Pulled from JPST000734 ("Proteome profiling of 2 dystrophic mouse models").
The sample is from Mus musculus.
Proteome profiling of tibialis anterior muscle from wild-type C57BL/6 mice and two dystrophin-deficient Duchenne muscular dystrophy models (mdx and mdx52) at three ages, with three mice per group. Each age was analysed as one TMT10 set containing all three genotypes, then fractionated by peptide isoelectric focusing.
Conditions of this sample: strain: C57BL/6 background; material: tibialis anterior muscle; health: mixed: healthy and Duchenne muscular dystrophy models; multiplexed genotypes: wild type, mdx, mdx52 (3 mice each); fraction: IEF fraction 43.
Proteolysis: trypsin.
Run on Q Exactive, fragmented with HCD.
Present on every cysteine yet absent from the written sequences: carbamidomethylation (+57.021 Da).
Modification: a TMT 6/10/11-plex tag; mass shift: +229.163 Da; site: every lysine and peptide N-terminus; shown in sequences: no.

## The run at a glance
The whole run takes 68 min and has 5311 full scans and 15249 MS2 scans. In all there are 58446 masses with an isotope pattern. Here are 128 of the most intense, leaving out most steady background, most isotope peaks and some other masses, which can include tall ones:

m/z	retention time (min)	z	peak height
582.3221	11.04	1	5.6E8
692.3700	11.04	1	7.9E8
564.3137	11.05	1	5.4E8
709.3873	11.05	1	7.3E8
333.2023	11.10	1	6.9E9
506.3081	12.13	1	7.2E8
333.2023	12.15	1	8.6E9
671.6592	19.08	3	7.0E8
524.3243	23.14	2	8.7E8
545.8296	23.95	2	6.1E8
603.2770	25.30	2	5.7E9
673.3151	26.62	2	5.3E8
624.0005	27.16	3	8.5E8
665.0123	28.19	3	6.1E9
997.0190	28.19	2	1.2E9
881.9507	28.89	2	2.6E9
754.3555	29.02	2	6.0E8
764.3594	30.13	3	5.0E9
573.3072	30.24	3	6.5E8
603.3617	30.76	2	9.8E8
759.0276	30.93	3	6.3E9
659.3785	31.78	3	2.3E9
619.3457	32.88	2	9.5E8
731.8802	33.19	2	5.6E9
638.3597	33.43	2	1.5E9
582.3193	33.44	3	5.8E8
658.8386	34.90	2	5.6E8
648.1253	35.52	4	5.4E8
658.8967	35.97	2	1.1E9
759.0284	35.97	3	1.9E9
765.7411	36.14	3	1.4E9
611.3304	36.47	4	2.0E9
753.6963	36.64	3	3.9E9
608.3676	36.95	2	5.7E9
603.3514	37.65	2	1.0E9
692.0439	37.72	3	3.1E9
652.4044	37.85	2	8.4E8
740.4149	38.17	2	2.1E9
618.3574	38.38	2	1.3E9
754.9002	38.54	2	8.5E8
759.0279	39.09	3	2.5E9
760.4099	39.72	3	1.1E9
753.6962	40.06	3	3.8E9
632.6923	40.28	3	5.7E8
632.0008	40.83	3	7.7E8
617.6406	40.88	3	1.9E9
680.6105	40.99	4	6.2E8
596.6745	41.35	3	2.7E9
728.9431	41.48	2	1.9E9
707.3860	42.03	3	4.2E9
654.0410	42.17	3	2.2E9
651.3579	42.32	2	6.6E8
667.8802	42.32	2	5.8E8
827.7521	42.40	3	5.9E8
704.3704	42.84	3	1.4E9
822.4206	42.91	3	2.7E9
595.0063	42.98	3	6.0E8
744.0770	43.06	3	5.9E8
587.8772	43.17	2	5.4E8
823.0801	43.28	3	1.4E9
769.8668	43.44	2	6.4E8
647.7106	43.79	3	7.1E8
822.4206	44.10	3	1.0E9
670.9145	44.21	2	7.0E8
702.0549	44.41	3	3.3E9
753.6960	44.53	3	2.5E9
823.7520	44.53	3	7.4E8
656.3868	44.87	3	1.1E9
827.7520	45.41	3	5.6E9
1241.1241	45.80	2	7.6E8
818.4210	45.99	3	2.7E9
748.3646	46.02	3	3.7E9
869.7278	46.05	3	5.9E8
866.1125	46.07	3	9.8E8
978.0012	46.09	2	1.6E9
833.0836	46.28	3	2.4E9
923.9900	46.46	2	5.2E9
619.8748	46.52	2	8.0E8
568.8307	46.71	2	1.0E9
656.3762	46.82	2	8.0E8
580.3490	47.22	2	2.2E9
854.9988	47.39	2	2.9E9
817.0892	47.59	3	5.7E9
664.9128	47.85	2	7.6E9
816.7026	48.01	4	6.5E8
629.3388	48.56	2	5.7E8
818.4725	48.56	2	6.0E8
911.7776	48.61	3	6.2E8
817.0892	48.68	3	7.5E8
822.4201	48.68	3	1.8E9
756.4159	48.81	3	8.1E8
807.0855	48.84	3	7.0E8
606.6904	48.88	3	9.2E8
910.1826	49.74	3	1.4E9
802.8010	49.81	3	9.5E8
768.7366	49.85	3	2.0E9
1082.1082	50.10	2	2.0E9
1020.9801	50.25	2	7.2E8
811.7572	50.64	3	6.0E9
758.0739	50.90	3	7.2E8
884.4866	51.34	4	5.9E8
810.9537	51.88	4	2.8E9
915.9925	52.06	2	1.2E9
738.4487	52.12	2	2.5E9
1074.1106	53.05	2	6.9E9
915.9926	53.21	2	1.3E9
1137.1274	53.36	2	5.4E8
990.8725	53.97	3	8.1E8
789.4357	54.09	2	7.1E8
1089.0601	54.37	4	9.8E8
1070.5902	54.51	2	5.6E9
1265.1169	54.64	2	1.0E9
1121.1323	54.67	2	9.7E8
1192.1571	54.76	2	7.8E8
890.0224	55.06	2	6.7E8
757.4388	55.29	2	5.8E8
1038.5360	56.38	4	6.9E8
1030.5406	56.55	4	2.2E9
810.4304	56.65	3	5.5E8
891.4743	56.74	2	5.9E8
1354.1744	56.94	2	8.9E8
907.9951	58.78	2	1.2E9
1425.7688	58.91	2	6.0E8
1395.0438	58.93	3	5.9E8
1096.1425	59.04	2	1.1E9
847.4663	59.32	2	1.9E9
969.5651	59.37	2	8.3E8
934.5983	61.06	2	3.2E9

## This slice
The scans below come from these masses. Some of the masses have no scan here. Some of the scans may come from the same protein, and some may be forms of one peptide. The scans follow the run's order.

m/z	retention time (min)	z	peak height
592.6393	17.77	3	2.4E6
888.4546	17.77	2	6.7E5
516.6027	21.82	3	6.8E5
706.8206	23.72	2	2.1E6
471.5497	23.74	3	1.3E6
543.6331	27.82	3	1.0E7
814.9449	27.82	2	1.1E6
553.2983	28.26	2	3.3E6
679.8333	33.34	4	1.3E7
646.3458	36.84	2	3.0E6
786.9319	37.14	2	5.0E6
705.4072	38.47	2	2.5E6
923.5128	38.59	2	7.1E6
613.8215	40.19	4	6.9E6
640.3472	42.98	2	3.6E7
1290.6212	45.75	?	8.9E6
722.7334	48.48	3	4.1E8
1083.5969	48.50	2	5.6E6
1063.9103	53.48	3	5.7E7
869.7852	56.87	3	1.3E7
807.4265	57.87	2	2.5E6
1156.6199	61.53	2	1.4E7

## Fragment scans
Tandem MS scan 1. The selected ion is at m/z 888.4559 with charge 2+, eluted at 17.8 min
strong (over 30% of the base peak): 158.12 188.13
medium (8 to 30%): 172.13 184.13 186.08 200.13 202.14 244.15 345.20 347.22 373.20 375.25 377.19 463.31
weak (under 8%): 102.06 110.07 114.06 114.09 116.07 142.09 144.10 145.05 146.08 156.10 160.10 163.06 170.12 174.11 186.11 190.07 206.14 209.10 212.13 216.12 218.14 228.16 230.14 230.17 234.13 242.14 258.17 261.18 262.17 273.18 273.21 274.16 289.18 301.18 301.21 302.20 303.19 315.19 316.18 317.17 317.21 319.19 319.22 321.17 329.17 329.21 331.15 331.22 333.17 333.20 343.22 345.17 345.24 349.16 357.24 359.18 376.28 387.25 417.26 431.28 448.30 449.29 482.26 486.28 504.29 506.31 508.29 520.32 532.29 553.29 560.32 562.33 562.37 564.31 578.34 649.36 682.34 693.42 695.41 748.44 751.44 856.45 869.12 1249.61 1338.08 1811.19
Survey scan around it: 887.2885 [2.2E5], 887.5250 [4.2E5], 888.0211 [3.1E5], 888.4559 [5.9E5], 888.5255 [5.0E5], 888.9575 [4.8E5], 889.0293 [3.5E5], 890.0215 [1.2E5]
First choice: DHAEM(+15.99)QAAVDSK
Chance of being right: 90%
Marked peaks: 102.06: immonium E, 110.07: immonium H, 230.17: cleaved tag, 345.20: b1, 376.28: y1, 463.31: y2, 482.26: b2, 553.29: b3, 578.34: y3, 682.34: b4, 748.44: y5, 856.45: parent-CH4SO++, 1249.61: b10-CH4SO

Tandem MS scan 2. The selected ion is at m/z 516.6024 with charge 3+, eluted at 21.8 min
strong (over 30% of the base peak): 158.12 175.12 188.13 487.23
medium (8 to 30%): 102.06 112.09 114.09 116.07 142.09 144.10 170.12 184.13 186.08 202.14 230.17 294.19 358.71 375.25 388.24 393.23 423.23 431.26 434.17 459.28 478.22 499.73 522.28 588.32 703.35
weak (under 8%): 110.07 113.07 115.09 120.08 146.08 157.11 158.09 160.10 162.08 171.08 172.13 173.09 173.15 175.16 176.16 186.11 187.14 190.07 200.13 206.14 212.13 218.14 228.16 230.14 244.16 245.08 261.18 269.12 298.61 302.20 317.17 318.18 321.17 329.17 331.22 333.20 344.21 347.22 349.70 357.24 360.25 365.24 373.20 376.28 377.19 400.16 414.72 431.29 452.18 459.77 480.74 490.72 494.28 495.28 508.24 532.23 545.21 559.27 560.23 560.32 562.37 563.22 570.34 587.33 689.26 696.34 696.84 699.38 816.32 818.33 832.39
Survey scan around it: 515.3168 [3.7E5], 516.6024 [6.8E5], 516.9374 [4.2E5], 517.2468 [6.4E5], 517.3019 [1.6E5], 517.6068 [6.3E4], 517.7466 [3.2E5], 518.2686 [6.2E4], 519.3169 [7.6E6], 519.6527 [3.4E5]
First choice: GTAEDEERLE(+14.02)R
Chance of being right: 90%
Marked peaks: 102.06: immonium E, 112.09: immonium R-NH3, 157.11: y1-H2O, 158.09: y1-NH3, 175.12: y1, 230.17: cleaved tag, 294.19: y4++, 318.18: y2, 349.70: y5-H2O++, 358.71: y5++, 360.25: a2, 388.24: b2, 423.23: y6++, 431.26: y3, 431.29: a3, 459.28: b3, 480.74: y7++, 559.27: b8++, 560.32: a4, 570.34: y4-NH3, 588.32: b4, 699.38: y5-NH3, 703.35: b5, 832.39: b6

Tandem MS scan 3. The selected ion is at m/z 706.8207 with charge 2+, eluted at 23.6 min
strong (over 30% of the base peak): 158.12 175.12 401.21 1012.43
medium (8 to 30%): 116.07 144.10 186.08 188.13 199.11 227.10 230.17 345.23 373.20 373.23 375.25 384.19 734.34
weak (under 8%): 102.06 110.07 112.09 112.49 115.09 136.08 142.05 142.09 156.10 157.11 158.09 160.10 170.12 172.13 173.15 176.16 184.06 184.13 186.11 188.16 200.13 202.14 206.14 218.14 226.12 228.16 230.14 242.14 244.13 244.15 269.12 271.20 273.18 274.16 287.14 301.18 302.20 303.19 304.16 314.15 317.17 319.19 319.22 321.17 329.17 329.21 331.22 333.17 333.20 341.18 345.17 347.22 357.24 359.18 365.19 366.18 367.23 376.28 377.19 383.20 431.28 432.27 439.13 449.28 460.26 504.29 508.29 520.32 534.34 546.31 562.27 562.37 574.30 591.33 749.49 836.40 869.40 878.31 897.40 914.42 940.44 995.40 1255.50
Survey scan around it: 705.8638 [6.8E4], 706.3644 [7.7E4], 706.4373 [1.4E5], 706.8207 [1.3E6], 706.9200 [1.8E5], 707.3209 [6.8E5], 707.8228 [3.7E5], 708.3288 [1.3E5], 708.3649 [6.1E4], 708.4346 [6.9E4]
First choice: E(+14.02)SNCYDPER
Chance of being right: 90%
Marked peaks: 102.06: immonium E, 112.09: immonium R-NH3, 136.08: immonium Y, 157.11: y1-H2O, 158.09: y1-NH3, 175.12: y1, 199.11: int(PE-CO), 227.10: int(PE), 230.17: cleaved tag, 287.14: y2-NH3, 304.16: y2, 345.23: a1, 373.23: b1, 383.20: y3-H2O, 384.19: y3-NH3, 401.21: y3, 432.27: a2, 439.13: int(CYD), 460.26: b2, 546.31: a3, 574.30: b3, 734.34: b4, 869.40: a5, 897.40: b5, 995.40: b6-NH3, 1012.43: b6

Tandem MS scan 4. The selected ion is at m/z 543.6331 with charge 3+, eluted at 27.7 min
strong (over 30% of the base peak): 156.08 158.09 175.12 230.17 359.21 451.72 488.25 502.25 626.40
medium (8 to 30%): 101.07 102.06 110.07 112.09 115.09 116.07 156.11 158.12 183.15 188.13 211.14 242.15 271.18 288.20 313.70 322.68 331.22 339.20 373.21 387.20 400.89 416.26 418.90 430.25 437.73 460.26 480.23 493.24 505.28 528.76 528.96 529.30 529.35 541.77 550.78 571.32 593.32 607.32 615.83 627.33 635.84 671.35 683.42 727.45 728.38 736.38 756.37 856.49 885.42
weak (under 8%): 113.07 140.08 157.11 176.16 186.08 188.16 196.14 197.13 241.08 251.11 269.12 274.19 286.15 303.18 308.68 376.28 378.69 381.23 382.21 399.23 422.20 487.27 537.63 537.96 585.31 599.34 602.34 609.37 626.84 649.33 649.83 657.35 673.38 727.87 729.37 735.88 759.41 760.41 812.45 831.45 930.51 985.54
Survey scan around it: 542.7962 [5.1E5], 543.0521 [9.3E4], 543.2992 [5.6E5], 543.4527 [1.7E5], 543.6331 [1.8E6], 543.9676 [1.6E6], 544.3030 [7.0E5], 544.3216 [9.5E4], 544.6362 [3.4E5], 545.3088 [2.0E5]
First choice: EEREETPIQLR
Chance of being right: 99%
Marked peaks: 101.07: immonium Q, 102.06: immonium E, 112.09: immonium R-NH3, 157.11: y1-H2O, 158.09: y1-NH3, 175.12: y1, 183.15: int(PI-CO), 211.14: int(PI), 230.17: cleaved tag, 242.15: int(IQ), 271.18: y2-NH3, 286.15: int(ER), 288.20: y2, 313.70: y5++, 322.68: b3++, 331.22: a1, 339.20: int(PIQ), 359.21: b1, 378.69: b4-NH3++, 387.20: b4++, 399.23: y3-NH3, 416.26: y3, 451.72: b5++, 460.26: a2, 488.25: b2, 493.24: b6-H2O++, 502.25: b6++, 529.35: y4, 537.63: parent-H2O+++, 537.96: parent-NH3+++, 541.77: b7-H2O++, 550.78: b7++, 571.32: y9++, 607.32: b8++, 609.37: y5-NH3, 626.40: y5, 626.84: y10-H2O++, 627.33: b3-NH3, 635.84: y10++, 671.35: b9++, 727.45: y6, 756.37: b4-NH3, 856.49: y7, 885.42: b5-NH3, 985.54: y8

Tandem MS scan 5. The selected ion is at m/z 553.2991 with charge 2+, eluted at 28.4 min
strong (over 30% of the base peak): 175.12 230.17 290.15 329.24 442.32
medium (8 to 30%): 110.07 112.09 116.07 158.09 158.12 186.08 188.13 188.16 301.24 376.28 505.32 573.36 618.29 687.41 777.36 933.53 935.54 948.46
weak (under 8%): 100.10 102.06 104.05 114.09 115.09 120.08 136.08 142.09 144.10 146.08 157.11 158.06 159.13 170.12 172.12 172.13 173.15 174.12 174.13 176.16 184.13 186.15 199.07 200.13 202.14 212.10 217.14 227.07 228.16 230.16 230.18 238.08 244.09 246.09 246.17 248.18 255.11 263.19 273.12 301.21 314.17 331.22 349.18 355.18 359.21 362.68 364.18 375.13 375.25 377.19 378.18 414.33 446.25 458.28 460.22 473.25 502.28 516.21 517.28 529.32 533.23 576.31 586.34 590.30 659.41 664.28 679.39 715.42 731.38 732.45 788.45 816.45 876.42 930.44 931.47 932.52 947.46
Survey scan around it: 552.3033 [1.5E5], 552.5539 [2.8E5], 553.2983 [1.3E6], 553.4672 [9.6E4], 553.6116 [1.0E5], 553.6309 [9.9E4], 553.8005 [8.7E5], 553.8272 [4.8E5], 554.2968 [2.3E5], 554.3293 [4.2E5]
First choice: VIMNEDR
Chance of being right: 99%
Marked peaks: 102.06: immonium E, 104.05: immonium M, 112.09: immonium R-NH3, 157.11: y1-H2O, 158.09: y1-NH3, 175.12: y1, 230.17: cleaved tag, 244.09: int(NE), 246.09: int(MN), 273.12: y2-NH3, 290.15: y2, 301.24: a1, 329.24: b1, 375.13: int(MNE), 414.33: a2, 442.32: b2, 516.21: y4-NH3, 533.23: y4, 573.36: b3, 659.41: a4, 664.28: y5, 687.41: b4, 777.36: y6, 788.45: a5, 816.45: b5, 931.47: b6

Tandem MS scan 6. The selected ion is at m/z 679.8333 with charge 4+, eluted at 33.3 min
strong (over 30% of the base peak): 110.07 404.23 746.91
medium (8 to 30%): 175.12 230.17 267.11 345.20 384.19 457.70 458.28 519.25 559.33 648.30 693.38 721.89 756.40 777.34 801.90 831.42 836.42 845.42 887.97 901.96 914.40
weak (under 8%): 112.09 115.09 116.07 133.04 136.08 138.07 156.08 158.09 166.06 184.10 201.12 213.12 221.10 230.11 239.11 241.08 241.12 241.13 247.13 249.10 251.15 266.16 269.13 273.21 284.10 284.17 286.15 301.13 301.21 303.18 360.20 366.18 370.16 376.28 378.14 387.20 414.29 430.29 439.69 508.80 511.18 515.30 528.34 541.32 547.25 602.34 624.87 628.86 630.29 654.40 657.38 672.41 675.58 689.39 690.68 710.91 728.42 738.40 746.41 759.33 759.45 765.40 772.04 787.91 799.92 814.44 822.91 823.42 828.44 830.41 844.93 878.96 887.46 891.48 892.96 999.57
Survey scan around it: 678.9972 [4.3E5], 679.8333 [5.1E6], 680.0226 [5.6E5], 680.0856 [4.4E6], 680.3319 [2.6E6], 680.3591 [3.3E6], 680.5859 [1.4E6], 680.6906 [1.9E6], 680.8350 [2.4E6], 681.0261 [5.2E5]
First choice: DLTLSTRPE(+14.02)EGCSLHEEDTQR
Chance of being right: 75%
Alternative assignments: DLTLSTRPEE(+14.02)GCSLHEEDTQR (10%); something else (15%)
Positional isomers that this scan does not fully resolve.
Marked peaks, assuming the first: 110.07: immonium H, 112.09: immonium R-NH3, 133.04: immonium C(cam), 158.09: y1-NH3, 175.12: y1, 201.12: int(LS), 213.12: int(PE(+14.02)-CO), 230.11: int(TQ), 230.17: cleaved tag, 239.11: int(HE-CO), 241.12: int(PE(+14.02)), 249.10: int(HE-H2O), 251.15: int(LH), 267.11: int(HE), 286.15: y2-NH3, 303.18: y2, 345.20: b1, 370.16: int(PE(+14.02)E), 387.20: y3-NH3, 404.23: y3, 430.29: a2, 457.70: y7++, 458.28: b2, 508.80: b7++, 511.18: int(HEED), 519.25: y4, 541.32: b3-H2O, 559.33: b3, 628.86: b9++, 630.29: y5-H2O, 648.30: y5, 654.40: b4-H2O, 672.41: b4, 675.58: parent-NH3++++, 693.38: b10++, 721.89: b11++, 759.33: y6-H2O, 759.45: b5, 777.34: y6, 801.90: b12++, 836.42: b13-H2O++, 845.42: b13++, 892.96: b14-H2O++, 901.96: b14++, 914.40: y7, 999.57: b7-NH3

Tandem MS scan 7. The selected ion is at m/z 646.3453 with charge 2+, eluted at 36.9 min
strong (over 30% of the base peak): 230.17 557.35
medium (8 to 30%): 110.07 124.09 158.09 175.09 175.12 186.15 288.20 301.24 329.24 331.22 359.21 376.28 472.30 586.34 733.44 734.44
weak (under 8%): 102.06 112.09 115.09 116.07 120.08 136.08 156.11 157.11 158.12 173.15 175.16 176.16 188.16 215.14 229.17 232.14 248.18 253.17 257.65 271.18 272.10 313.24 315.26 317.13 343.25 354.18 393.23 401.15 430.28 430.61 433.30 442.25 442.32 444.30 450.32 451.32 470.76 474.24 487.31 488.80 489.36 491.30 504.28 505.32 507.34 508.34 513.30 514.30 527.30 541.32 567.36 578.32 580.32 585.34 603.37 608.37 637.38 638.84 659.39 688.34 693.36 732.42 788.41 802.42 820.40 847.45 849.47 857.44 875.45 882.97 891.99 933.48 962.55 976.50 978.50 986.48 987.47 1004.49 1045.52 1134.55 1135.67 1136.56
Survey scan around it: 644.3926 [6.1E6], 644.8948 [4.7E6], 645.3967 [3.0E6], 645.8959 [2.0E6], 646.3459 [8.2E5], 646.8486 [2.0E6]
First choice: ELNW(+15.99)SELR
Chance of being right: 90%
Marked peaks: 102.06: immonium E, 112.09: immonium R-NH3, 157.11: y1-H2O, 158.09: y1-NH3, 175.12: y1, 230.17: cleaved tag, 271.18: y2-NH3, 288.20: y2, 331.22: a1, 359.21: b1, 444.30: a2, 472.30: b2, 504.28: y4, 586.34: b3, 688.34: y5-H2O, 788.41: b4, 820.40: y6, 847.45: a5, 857.44: b5-H2O, 875.45: b5, 933.48: y7, 976.50: a6, 986.48: b6-H2O, 987.47: b6-H2O M+1, 1004.49: b6

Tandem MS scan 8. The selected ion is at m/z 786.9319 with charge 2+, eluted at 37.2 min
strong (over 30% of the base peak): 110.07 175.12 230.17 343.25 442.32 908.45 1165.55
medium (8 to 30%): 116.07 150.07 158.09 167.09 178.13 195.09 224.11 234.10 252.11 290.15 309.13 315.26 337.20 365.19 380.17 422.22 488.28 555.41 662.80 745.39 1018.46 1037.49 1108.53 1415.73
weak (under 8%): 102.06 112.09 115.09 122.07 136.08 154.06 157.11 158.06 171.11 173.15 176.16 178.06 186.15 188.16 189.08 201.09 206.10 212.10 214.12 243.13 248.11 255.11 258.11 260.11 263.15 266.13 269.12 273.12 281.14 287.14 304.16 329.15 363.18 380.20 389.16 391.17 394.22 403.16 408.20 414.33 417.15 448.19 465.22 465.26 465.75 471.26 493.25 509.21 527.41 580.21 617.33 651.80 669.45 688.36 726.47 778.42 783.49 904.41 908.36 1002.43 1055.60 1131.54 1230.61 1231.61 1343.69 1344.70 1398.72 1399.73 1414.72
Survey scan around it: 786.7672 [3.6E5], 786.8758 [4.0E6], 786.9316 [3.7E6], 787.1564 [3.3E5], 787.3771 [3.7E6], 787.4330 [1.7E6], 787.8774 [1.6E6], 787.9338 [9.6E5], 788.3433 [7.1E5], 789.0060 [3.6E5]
First choice: LVINGGNGTVEDR
Chance of being right: 99%
Marked peaks: 102.06: immonium E, 112.09: immonium R-NH3, 157.11: y1-H2O, 158.09: y1-NH3, 175.12: y1, 230.17: cleaved tag, 273.12: y2-NH3, 290.15: y2, 315.26: a1, 343.25: b1, 414.33: a2, 442.32: b2, 527.41: a3, 555.41: b3, 669.45: b4, 726.47: b5, 778.42: parent-NH3++, 783.49: b6, 904.41: y9, 1018.46: y10, 1055.60: b9, 1131.54: y11, 1230.61: y12, 1231.61: y12 M+1

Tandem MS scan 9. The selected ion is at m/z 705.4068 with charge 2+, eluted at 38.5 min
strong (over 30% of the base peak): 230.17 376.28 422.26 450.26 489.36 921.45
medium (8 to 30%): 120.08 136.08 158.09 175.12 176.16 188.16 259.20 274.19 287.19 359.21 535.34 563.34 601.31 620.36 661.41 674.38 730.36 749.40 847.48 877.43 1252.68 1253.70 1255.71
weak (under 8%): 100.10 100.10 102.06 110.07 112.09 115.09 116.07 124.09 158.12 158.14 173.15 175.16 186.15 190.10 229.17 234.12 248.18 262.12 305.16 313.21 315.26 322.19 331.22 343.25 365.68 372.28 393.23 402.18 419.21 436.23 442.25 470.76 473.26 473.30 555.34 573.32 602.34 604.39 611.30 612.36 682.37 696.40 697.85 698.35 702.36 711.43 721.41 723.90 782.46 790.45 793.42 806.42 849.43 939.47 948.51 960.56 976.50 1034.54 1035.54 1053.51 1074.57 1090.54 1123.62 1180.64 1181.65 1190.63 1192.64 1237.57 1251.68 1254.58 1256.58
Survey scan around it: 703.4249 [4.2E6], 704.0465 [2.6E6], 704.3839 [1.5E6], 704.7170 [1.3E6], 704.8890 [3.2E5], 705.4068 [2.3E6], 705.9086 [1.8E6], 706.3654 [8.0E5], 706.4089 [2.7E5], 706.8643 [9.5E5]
First choice: GYIGEGDIK
Chance of being right: 99%
Marked peaks: 102.06: immonium E, 136.08: immonium Y, 230.17: cleaved tag, 259.20: a1, 287.19: b1, 376.28: y1, 422.26: a2, 450.26: b2, 489.36: y2, 535.34: a3, 563.34: b3, 604.39: y3, 620.36: b4, 661.41: y4, 696.40: parent-H2O++, 721.41: a5, 749.40: b5, 790.45: y5, 806.42: b6, 847.48: y6, 921.45: b7, 960.56: y7, 1034.54: b8, 1035.54: b8 M+1, 1123.62: y8

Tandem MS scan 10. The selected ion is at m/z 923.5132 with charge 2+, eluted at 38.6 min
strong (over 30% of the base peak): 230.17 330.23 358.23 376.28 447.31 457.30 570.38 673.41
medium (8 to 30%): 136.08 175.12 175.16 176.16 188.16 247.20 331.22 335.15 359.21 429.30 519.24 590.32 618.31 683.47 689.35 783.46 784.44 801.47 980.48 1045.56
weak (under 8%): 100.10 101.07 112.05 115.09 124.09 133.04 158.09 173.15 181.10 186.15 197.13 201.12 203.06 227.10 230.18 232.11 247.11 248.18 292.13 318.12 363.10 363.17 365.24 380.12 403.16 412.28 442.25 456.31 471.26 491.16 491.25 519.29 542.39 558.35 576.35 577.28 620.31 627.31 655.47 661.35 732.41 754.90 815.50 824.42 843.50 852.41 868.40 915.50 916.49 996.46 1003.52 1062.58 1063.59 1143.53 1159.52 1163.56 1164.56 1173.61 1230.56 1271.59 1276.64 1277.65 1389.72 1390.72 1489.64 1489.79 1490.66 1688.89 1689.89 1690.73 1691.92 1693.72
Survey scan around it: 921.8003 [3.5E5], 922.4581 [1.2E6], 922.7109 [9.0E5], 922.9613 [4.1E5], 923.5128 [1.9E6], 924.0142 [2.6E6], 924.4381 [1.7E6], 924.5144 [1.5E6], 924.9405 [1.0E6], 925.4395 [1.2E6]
First choice: QVLICSDQPEAK
Chance of being right: 99%
Marked peaks: 101.07: immonium Q, 133.04: immonium C(cam), 227.10: int(PE), 230.17: cleaved tag, 330.23: a1, 358.23: b1, 363.10: int(CSD), 376.28: y1, 429.30: a2, 447.31: y2, 457.30: b2, 491.16: int(CSDQ), 542.39: a3, 558.35: y3-H2O, 570.38: b3, 576.35: y3, 655.47: a4, 673.41: y4, 683.47: b4, 783.46: y5-H2O, 784.44: y5-NH3, 801.47: y5, 815.50: a5, 843.50: b5, 916.49: y6, 1003.52: y7, 1045.56: b7, 1163.56: y8, 1164.56: y8 M+1, 1173.61: b8, 1276.64: y9, 1277.65: y9 M+1, 1389.72: y10, 1390.72: y10 M+1
Probable second peptide in the scan: ECVAYQYQLECR, charge 2, m/z 924.44; its peaks: 175.12: y1, 335.15: y2, 519.24: b2, 577.28: y4, 618.31: b3, 689.35: b4, 852.41: b5, 868.40: y6, 980.48: b6, 996.46: y7, 1143.53: b7, 1159.52: y8, 1230.56: y9, 1271.59: b8

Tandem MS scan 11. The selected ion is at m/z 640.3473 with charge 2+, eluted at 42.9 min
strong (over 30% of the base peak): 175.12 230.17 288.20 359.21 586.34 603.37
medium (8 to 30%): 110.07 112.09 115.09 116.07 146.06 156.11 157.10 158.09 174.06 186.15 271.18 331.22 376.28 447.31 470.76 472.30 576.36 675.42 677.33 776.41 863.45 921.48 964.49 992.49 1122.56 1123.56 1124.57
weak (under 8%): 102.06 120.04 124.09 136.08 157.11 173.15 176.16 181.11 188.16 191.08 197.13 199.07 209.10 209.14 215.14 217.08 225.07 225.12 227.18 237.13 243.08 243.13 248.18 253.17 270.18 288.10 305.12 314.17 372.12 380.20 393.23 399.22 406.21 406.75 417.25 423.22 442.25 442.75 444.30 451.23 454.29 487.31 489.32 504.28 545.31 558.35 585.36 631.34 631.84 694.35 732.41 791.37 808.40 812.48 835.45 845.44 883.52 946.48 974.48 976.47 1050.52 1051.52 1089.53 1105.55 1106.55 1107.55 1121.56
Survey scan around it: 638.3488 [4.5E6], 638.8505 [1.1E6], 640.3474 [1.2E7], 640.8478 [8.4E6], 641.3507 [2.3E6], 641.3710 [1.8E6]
Against scan 7, this peptide measures about 12.00 Da lighter. Shared peaks include scan 7's b1, b2, b3, y1, y2 and y4. Moved by the same mass: scan 7's b4 to 776.41, b5 to 863.45, b6 to 992.49, y6 to 808.40, y7 to 921.48.
First choice: ELNW(+3.99)SELR
Chance of being right: 90%
Marked peaks: 102.06: immonium E, 112.09: immonium R-NH3, 157.11: y1-H2O, 158.09: y1-NH3, 175.12: y1, 199.07: int(SE-H2O), 215.14: int(EL-CO), 217.08: int(SE), 225.12: int(EL-H2O), 230.17: cleaved tag, 243.13: int(EL), 271.18: y2-NH3, 288.20: y2, 305.12: int(NW(+3.99)), 331.22: a1, 359.21: b1, 417.25: y3, 444.30: a2, 454.29: b2-H2O, 472.30: b2, 504.28: y4, 558.35: a3, 586.34: b3, 631.34: parent-H2O++, 631.84: parent-NH3++, 677.33: y5-NH3, 694.35: y5, 776.41: b4, 791.37: y6-NH3, 808.40: y6, 835.45: a5, 845.44: b5-H2O, 863.45: b5, 921.48: y7, 964.49: a6, 974.48: b6-H2O, 992.49: b6

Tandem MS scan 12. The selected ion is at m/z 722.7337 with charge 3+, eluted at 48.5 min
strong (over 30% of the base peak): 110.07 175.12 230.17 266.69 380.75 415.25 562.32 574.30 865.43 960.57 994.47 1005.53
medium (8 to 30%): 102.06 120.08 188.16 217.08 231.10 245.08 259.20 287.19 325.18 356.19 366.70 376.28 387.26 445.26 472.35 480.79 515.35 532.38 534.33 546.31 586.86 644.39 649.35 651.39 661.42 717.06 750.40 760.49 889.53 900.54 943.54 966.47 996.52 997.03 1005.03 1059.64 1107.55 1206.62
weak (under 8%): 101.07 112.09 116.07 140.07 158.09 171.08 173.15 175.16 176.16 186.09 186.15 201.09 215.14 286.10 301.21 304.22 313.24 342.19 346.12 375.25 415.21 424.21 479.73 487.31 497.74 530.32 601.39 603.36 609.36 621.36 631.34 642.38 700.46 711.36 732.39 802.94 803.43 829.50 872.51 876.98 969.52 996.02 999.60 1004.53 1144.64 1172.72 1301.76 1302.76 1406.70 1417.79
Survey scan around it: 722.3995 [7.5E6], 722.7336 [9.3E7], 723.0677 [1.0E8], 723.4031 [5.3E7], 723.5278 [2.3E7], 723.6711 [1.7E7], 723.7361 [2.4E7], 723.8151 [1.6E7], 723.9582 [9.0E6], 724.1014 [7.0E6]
First choice: GQFSTDELVAEVEKR
Chance of being right: 99%
Marked peaks: 101.07: immonium Q, 102.06: immonium E, 112.09: immonium R-NH3, 120.08: immonium F, 158.09: y1-NH3, 175.12: y1, 201.09: int(AE), 217.08: int(TD), 230.17: cleaved tag, 245.08: int(DE), 259.20: a1, 266.69: y2++, 287.19: b1, 346.12: int(TDE), 380.75: y4++, 387.26: a2, 415.25: b2, 480.79: y6++, 487.31: int(EK), 515.35: y2-NH3, 530.32: y7++, 532.38: y2, 534.33: a3, 562.32: b3, 586.86: y8++, 621.36: a4, 631.34: b4-H2O, 642.38: y9-H2O++, 644.39: y3-NH3, 649.35: b4, 651.39: y9++, 661.42: y3, 717.06: parent-NH3+++, 732.39: b5-H2O, 750.40: b5, 760.49: y4, 802.94: y12++, 803.43: y12++ M+1, 865.43: b6, 872.51: y5-NH3, 889.53: y5, 943.54: y6-NH3, 960.57: y6, 966.47: a7, 994.47: b7, 1059.64: y7, 1107.55: b8, 1172.72: y8, 1206.62: b9, 1301.76: y9, 1302.76: y9 M+1, 1406.70: b11

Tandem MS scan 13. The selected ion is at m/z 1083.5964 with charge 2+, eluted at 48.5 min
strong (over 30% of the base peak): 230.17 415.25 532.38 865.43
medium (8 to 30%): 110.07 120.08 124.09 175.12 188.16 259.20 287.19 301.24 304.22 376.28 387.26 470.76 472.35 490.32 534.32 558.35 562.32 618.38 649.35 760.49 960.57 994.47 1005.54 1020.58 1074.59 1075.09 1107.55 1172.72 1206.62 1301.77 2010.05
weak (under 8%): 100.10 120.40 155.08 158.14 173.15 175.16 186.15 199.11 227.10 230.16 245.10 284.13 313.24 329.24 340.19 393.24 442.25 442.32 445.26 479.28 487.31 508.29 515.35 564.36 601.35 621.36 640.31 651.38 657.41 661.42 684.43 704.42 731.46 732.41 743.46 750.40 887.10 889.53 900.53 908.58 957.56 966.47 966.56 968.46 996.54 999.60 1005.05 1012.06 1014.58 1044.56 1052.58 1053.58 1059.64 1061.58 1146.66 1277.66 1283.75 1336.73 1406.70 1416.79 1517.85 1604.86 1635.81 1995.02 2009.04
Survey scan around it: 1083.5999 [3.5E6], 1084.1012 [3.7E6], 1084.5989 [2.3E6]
Same neutral mass as scan 12, at another charge and at about the same time. Recurring here: that scan's y3, y4, y5, y6, y7, y8, y9 and y9++.
First choice: GQFSTDELVAEVEKR
Chance of being right: 99%
Marked peaks: 120.08: immonium F, 175.12: y1, 230.17: cleaved tag, 259.20: a1, 287.19: b1, 387.26: a2, 415.25: b2, 487.31: int(EK), 515.35: y2-NH3, 532.38: y2, 534.32: a3, 562.32: b3, 621.36: a4, 649.35: b4, 651.38: y9++, 661.42: y3, 743.46: y4-NH3, 750.40: b5, 760.49: y4, 865.43: b6, 889.53: y5, 960.57: y6, 966.47: a7, 994.47: b7, 996.54: b14++, 1059.64: y7, 1074.59: parent-H2O++, 1075.09: parent-NH3++, 1107.55: b8, 1172.72: y8, 1206.62: b9, 1277.66: b10, 1283.75: y9-H2O, 1301.77: y9, 1406.70: b11, 1416.79: y10, 1517.85: y11, 1604.86: y12

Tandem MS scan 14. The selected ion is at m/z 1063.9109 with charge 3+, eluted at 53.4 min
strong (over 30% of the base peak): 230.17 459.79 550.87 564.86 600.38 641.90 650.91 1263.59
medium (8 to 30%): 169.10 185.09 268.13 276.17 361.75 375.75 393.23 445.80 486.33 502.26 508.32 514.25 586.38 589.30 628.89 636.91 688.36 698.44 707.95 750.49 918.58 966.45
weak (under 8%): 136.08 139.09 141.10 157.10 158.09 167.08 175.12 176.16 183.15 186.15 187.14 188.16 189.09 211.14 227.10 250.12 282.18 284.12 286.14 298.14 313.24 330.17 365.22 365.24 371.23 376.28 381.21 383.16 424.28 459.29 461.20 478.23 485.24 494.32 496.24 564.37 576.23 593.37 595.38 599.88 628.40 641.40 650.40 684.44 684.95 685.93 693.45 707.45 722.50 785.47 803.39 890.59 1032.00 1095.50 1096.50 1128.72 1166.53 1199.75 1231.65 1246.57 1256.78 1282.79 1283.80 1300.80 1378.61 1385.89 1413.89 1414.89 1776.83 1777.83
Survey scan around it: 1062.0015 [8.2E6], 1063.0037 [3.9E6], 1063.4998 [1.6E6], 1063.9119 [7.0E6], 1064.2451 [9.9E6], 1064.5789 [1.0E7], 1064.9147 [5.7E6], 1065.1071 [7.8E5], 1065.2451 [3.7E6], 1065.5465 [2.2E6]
First choice: YKPAPLATLPSTLDPAEYDVSPETR
Chance of being right: 99%
Marked peaks: 136.08: immonium Y, 141.10: int(PA-CO), 157.10: int(PS-CO), 158.09: y1-NH3, 167.08: int(PS-H2O), 169.10: int(PA), 175.12: y1, 183.15: int(PL-CO), 185.09: int(PS), 189.09: int(ST), 211.14: int(PL), 227.10: int(PE), 230.17: cleaved tag, 268.13: int(PST-H2O), 276.17: y2, 282.18: int(APL), 284.12: int(DPA), 286.14: int(PST), 298.14: int(PAE), 330.17: int(TLD), 365.24: a1, 375.75: b2++, 393.23: b1, 424.28: b3++, 459.79: b4++, 461.20: int(PAEY), 485.24: y4-NH3, 502.26: y4, 508.32: b5++, 514.25: int(PSTLD), 564.86: b6++, 576.23: int(PAEYD), 589.30: y5, 593.37: int(PLATLP), 600.38: b7++, 641.90: b8-H2O++, 650.91: b8++, 688.36: y6, 698.44: b9-H2O++, 707.45: b9++, 707.95: b9++ M+1, 722.50: a2, 750.49: b2, 803.39: y7, 890.59: a4, 918.58: b4, 966.45: y8, 1095.50: y9, 1096.50: y9 M+1, 1128.72: b6, 1166.53: y10, 1199.75: b7, 1246.57: y11-NH3, 1263.59: y11, 1282.79: b8-H2O, 1300.80: b8, 1378.61: y12, 1385.89: a9, 1413.89: b9, 1414.89: b9 M+1, 1776.83: y16, 1777.83: y16 M+1

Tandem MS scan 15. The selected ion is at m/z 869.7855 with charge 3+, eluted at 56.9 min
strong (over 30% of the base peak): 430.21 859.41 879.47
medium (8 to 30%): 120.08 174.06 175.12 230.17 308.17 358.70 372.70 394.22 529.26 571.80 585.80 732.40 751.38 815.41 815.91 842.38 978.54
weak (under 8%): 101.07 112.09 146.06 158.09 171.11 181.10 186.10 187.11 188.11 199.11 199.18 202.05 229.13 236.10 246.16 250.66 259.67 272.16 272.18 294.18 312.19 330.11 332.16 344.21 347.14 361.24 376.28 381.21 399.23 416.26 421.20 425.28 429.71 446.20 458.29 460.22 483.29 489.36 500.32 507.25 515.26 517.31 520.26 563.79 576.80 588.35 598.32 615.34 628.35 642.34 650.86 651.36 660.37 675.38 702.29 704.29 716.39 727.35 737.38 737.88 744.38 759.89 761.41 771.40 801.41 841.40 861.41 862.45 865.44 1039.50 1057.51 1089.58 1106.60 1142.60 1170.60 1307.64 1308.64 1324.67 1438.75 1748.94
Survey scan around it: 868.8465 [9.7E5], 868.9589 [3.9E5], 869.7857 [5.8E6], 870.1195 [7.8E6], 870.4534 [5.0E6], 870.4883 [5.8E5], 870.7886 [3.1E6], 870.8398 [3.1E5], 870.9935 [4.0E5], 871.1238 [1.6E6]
First choice: NRDEDPTLLW(+31.99)QVFGSATGLAR
Chance of being right: 90%
Marked peaks: 101.07: immonium Q, 112.09: immonium R-NH3, 120.08: immonium F, 158.09: y1-NH3, 171.11: int(GL), 175.12: y1, 181.10: int(PT-H2O), 199.11: int(PT), 229.13: y2-NH3, 230.17: cleaved tag, 246.16: y2, 250.66: b2++, 272.16: int(TGL), 294.18: int(PTL-H2O), 308.17: b3++, 312.19: int(PTL), 332.16: int(LW(+31.99)), 344.21: b1, 347.14: int(W(+31.99)Q), 372.70: b4++, 399.23: y4-NH3, 416.26: y4, 421.20: b5-H2O++, 425.28: int(PTLL), 430.21: b5++, 446.20: int(W(+31.99)QV), 460.22: int(LW(+31.99)Q), 483.29: b2-NH3, 500.32: b2, 517.31: y5, 520.26: b7-H2O++, 529.26: b7++, 576.80: b8-H2O++, 585.80: b8++, 588.35: y6, 598.32: b3-NH3, 615.34: b3, 642.34: b9++, 675.38: y7, 716.39: a4, 727.35: b4-NH3, 732.40: y8, 744.38: b4, 751.38: b10++, 771.40: int(PTLLW(+31.99)Q), 815.41: b11++, 815.91: b11++ M+1, 841.40: b5-H2O, 842.38: b5-NH3, 859.41: b5, 862.45: y9-NH3, 879.47: y9, 978.54: y10, 1039.50: b7-H2O, 1057.51: b7, 1089.58: y11-NH3, 1106.60: y11, 1142.60: a8, 1170.60: b8, 1307.64: y12-NH3, 1308.64: y12-NH3 M+1, 1324.67: y12, 1748.94: y16

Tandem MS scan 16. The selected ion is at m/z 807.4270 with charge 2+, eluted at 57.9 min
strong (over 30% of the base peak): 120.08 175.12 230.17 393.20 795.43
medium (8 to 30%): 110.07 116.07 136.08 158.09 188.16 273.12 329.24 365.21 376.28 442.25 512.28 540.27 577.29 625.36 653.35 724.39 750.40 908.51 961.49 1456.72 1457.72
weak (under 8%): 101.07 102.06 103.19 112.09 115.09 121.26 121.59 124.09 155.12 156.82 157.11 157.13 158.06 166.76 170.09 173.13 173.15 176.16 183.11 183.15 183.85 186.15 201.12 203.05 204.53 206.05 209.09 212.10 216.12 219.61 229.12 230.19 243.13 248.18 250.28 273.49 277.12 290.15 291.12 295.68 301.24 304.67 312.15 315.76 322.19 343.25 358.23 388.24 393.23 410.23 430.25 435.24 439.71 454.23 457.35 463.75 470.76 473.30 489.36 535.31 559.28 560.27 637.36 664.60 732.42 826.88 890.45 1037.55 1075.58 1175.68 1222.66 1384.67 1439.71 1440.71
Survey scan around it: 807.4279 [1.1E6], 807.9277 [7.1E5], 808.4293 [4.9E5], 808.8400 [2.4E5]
First choice: M(+31.99)FLAALESSLDR
Chance of being right: 90%
Marked peaks: 102.06: immonium E, 112.09: immonium R-NH3, 120.08: immonium F, 157.11: y1-H2O, 158.09: y1-NH3, 173.13: int(SL-CO), 175.12: y1, 183.11: int(SL-H2O), 201.12: int(SL), 229.12: int(LD), 230.17: cleaved tag, 243.13: int(LE), 273.12: y2-NH3, 290.15: y2, 365.21: a1, 393.20: b1, 512.28: a2, 540.27: b2, 559.28: y5-H2O, 560.27: y5-NH3, 577.29: y5, 625.36: a3, 653.35: b3, 724.39: b4, 795.43: b5, 890.45: y8, 908.51: b6, 961.49: y9, 1037.55: b7, 1439.71: b11, 1440.71: b11 M+1

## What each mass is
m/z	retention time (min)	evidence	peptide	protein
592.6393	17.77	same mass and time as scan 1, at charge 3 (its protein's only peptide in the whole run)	DHAEM(+15.99)QAAVDSK	Dab2ip (rests on one peptide)
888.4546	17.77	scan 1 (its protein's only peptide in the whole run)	DHAEM(+15.99)QAAVDSK	Dab2ip (rests on one peptide)
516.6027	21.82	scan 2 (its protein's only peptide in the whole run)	GTAEDEERLE(+14.02)R	Carnmt1 (rests on one peptide)
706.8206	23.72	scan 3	E(+14.02)SNCYDPER	Cltc
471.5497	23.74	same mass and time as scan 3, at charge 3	E(+14.02)SNCYDPER	Cltc
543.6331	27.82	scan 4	EEREETPIQLR	Tcap
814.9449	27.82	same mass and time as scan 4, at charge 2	EEREETPIQLR	Tcap
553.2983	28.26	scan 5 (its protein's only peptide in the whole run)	VIMNEDR	F13a1 (rests on one peptide)
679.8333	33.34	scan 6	DLTLSTRPE(+14.02)EGCSLHEEDTQR (site uncertain)	Tcap
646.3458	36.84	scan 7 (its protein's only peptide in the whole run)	ELNW(+15.99)SELR	Gpd2 (rests on one peptide)
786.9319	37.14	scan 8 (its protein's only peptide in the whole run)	LVINGGNGTVEDR	Cd44 (rests on one peptide)
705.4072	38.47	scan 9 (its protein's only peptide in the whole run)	GYIGEGDIK	Acot8 (rests on one peptide)
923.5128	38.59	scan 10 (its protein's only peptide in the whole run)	QVLICSDQPEAK	Steap3 (rests on one peptide)
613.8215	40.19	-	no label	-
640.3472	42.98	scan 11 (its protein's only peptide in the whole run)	ELNW(+3.99)SELR	Gpd2 (rests on one peptide)
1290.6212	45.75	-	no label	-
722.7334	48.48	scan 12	GQFSTDELVAEVEKR	Cltc
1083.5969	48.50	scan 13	GQFSTDELVAEVEKR	Cltc
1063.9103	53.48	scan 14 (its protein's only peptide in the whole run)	YKPAPLATLPSTLDPAEYDVSPETR	Ndufb4 (rests on one peptide)
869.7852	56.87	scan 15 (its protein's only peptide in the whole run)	NRDEDPTLLW(+31.99)QVFGSATGLAR	Cacna2d1 (rests on one peptide)
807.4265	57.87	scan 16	M(+31.99)FLAALESSLDR	Trim72
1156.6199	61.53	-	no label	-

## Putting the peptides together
- Scans 3, 12 and 13: 2 peptides of Clathrin heavy chain 1 (Cltc, Q68FD5). These scans cover residues 750-758 and 838-852 of its 1675 residues.
- Scans 4 and 6: 2 peptides of Telethonin (Tcap, O70548). These scans cover residues 27-47 and 104-114 of its 167 residues.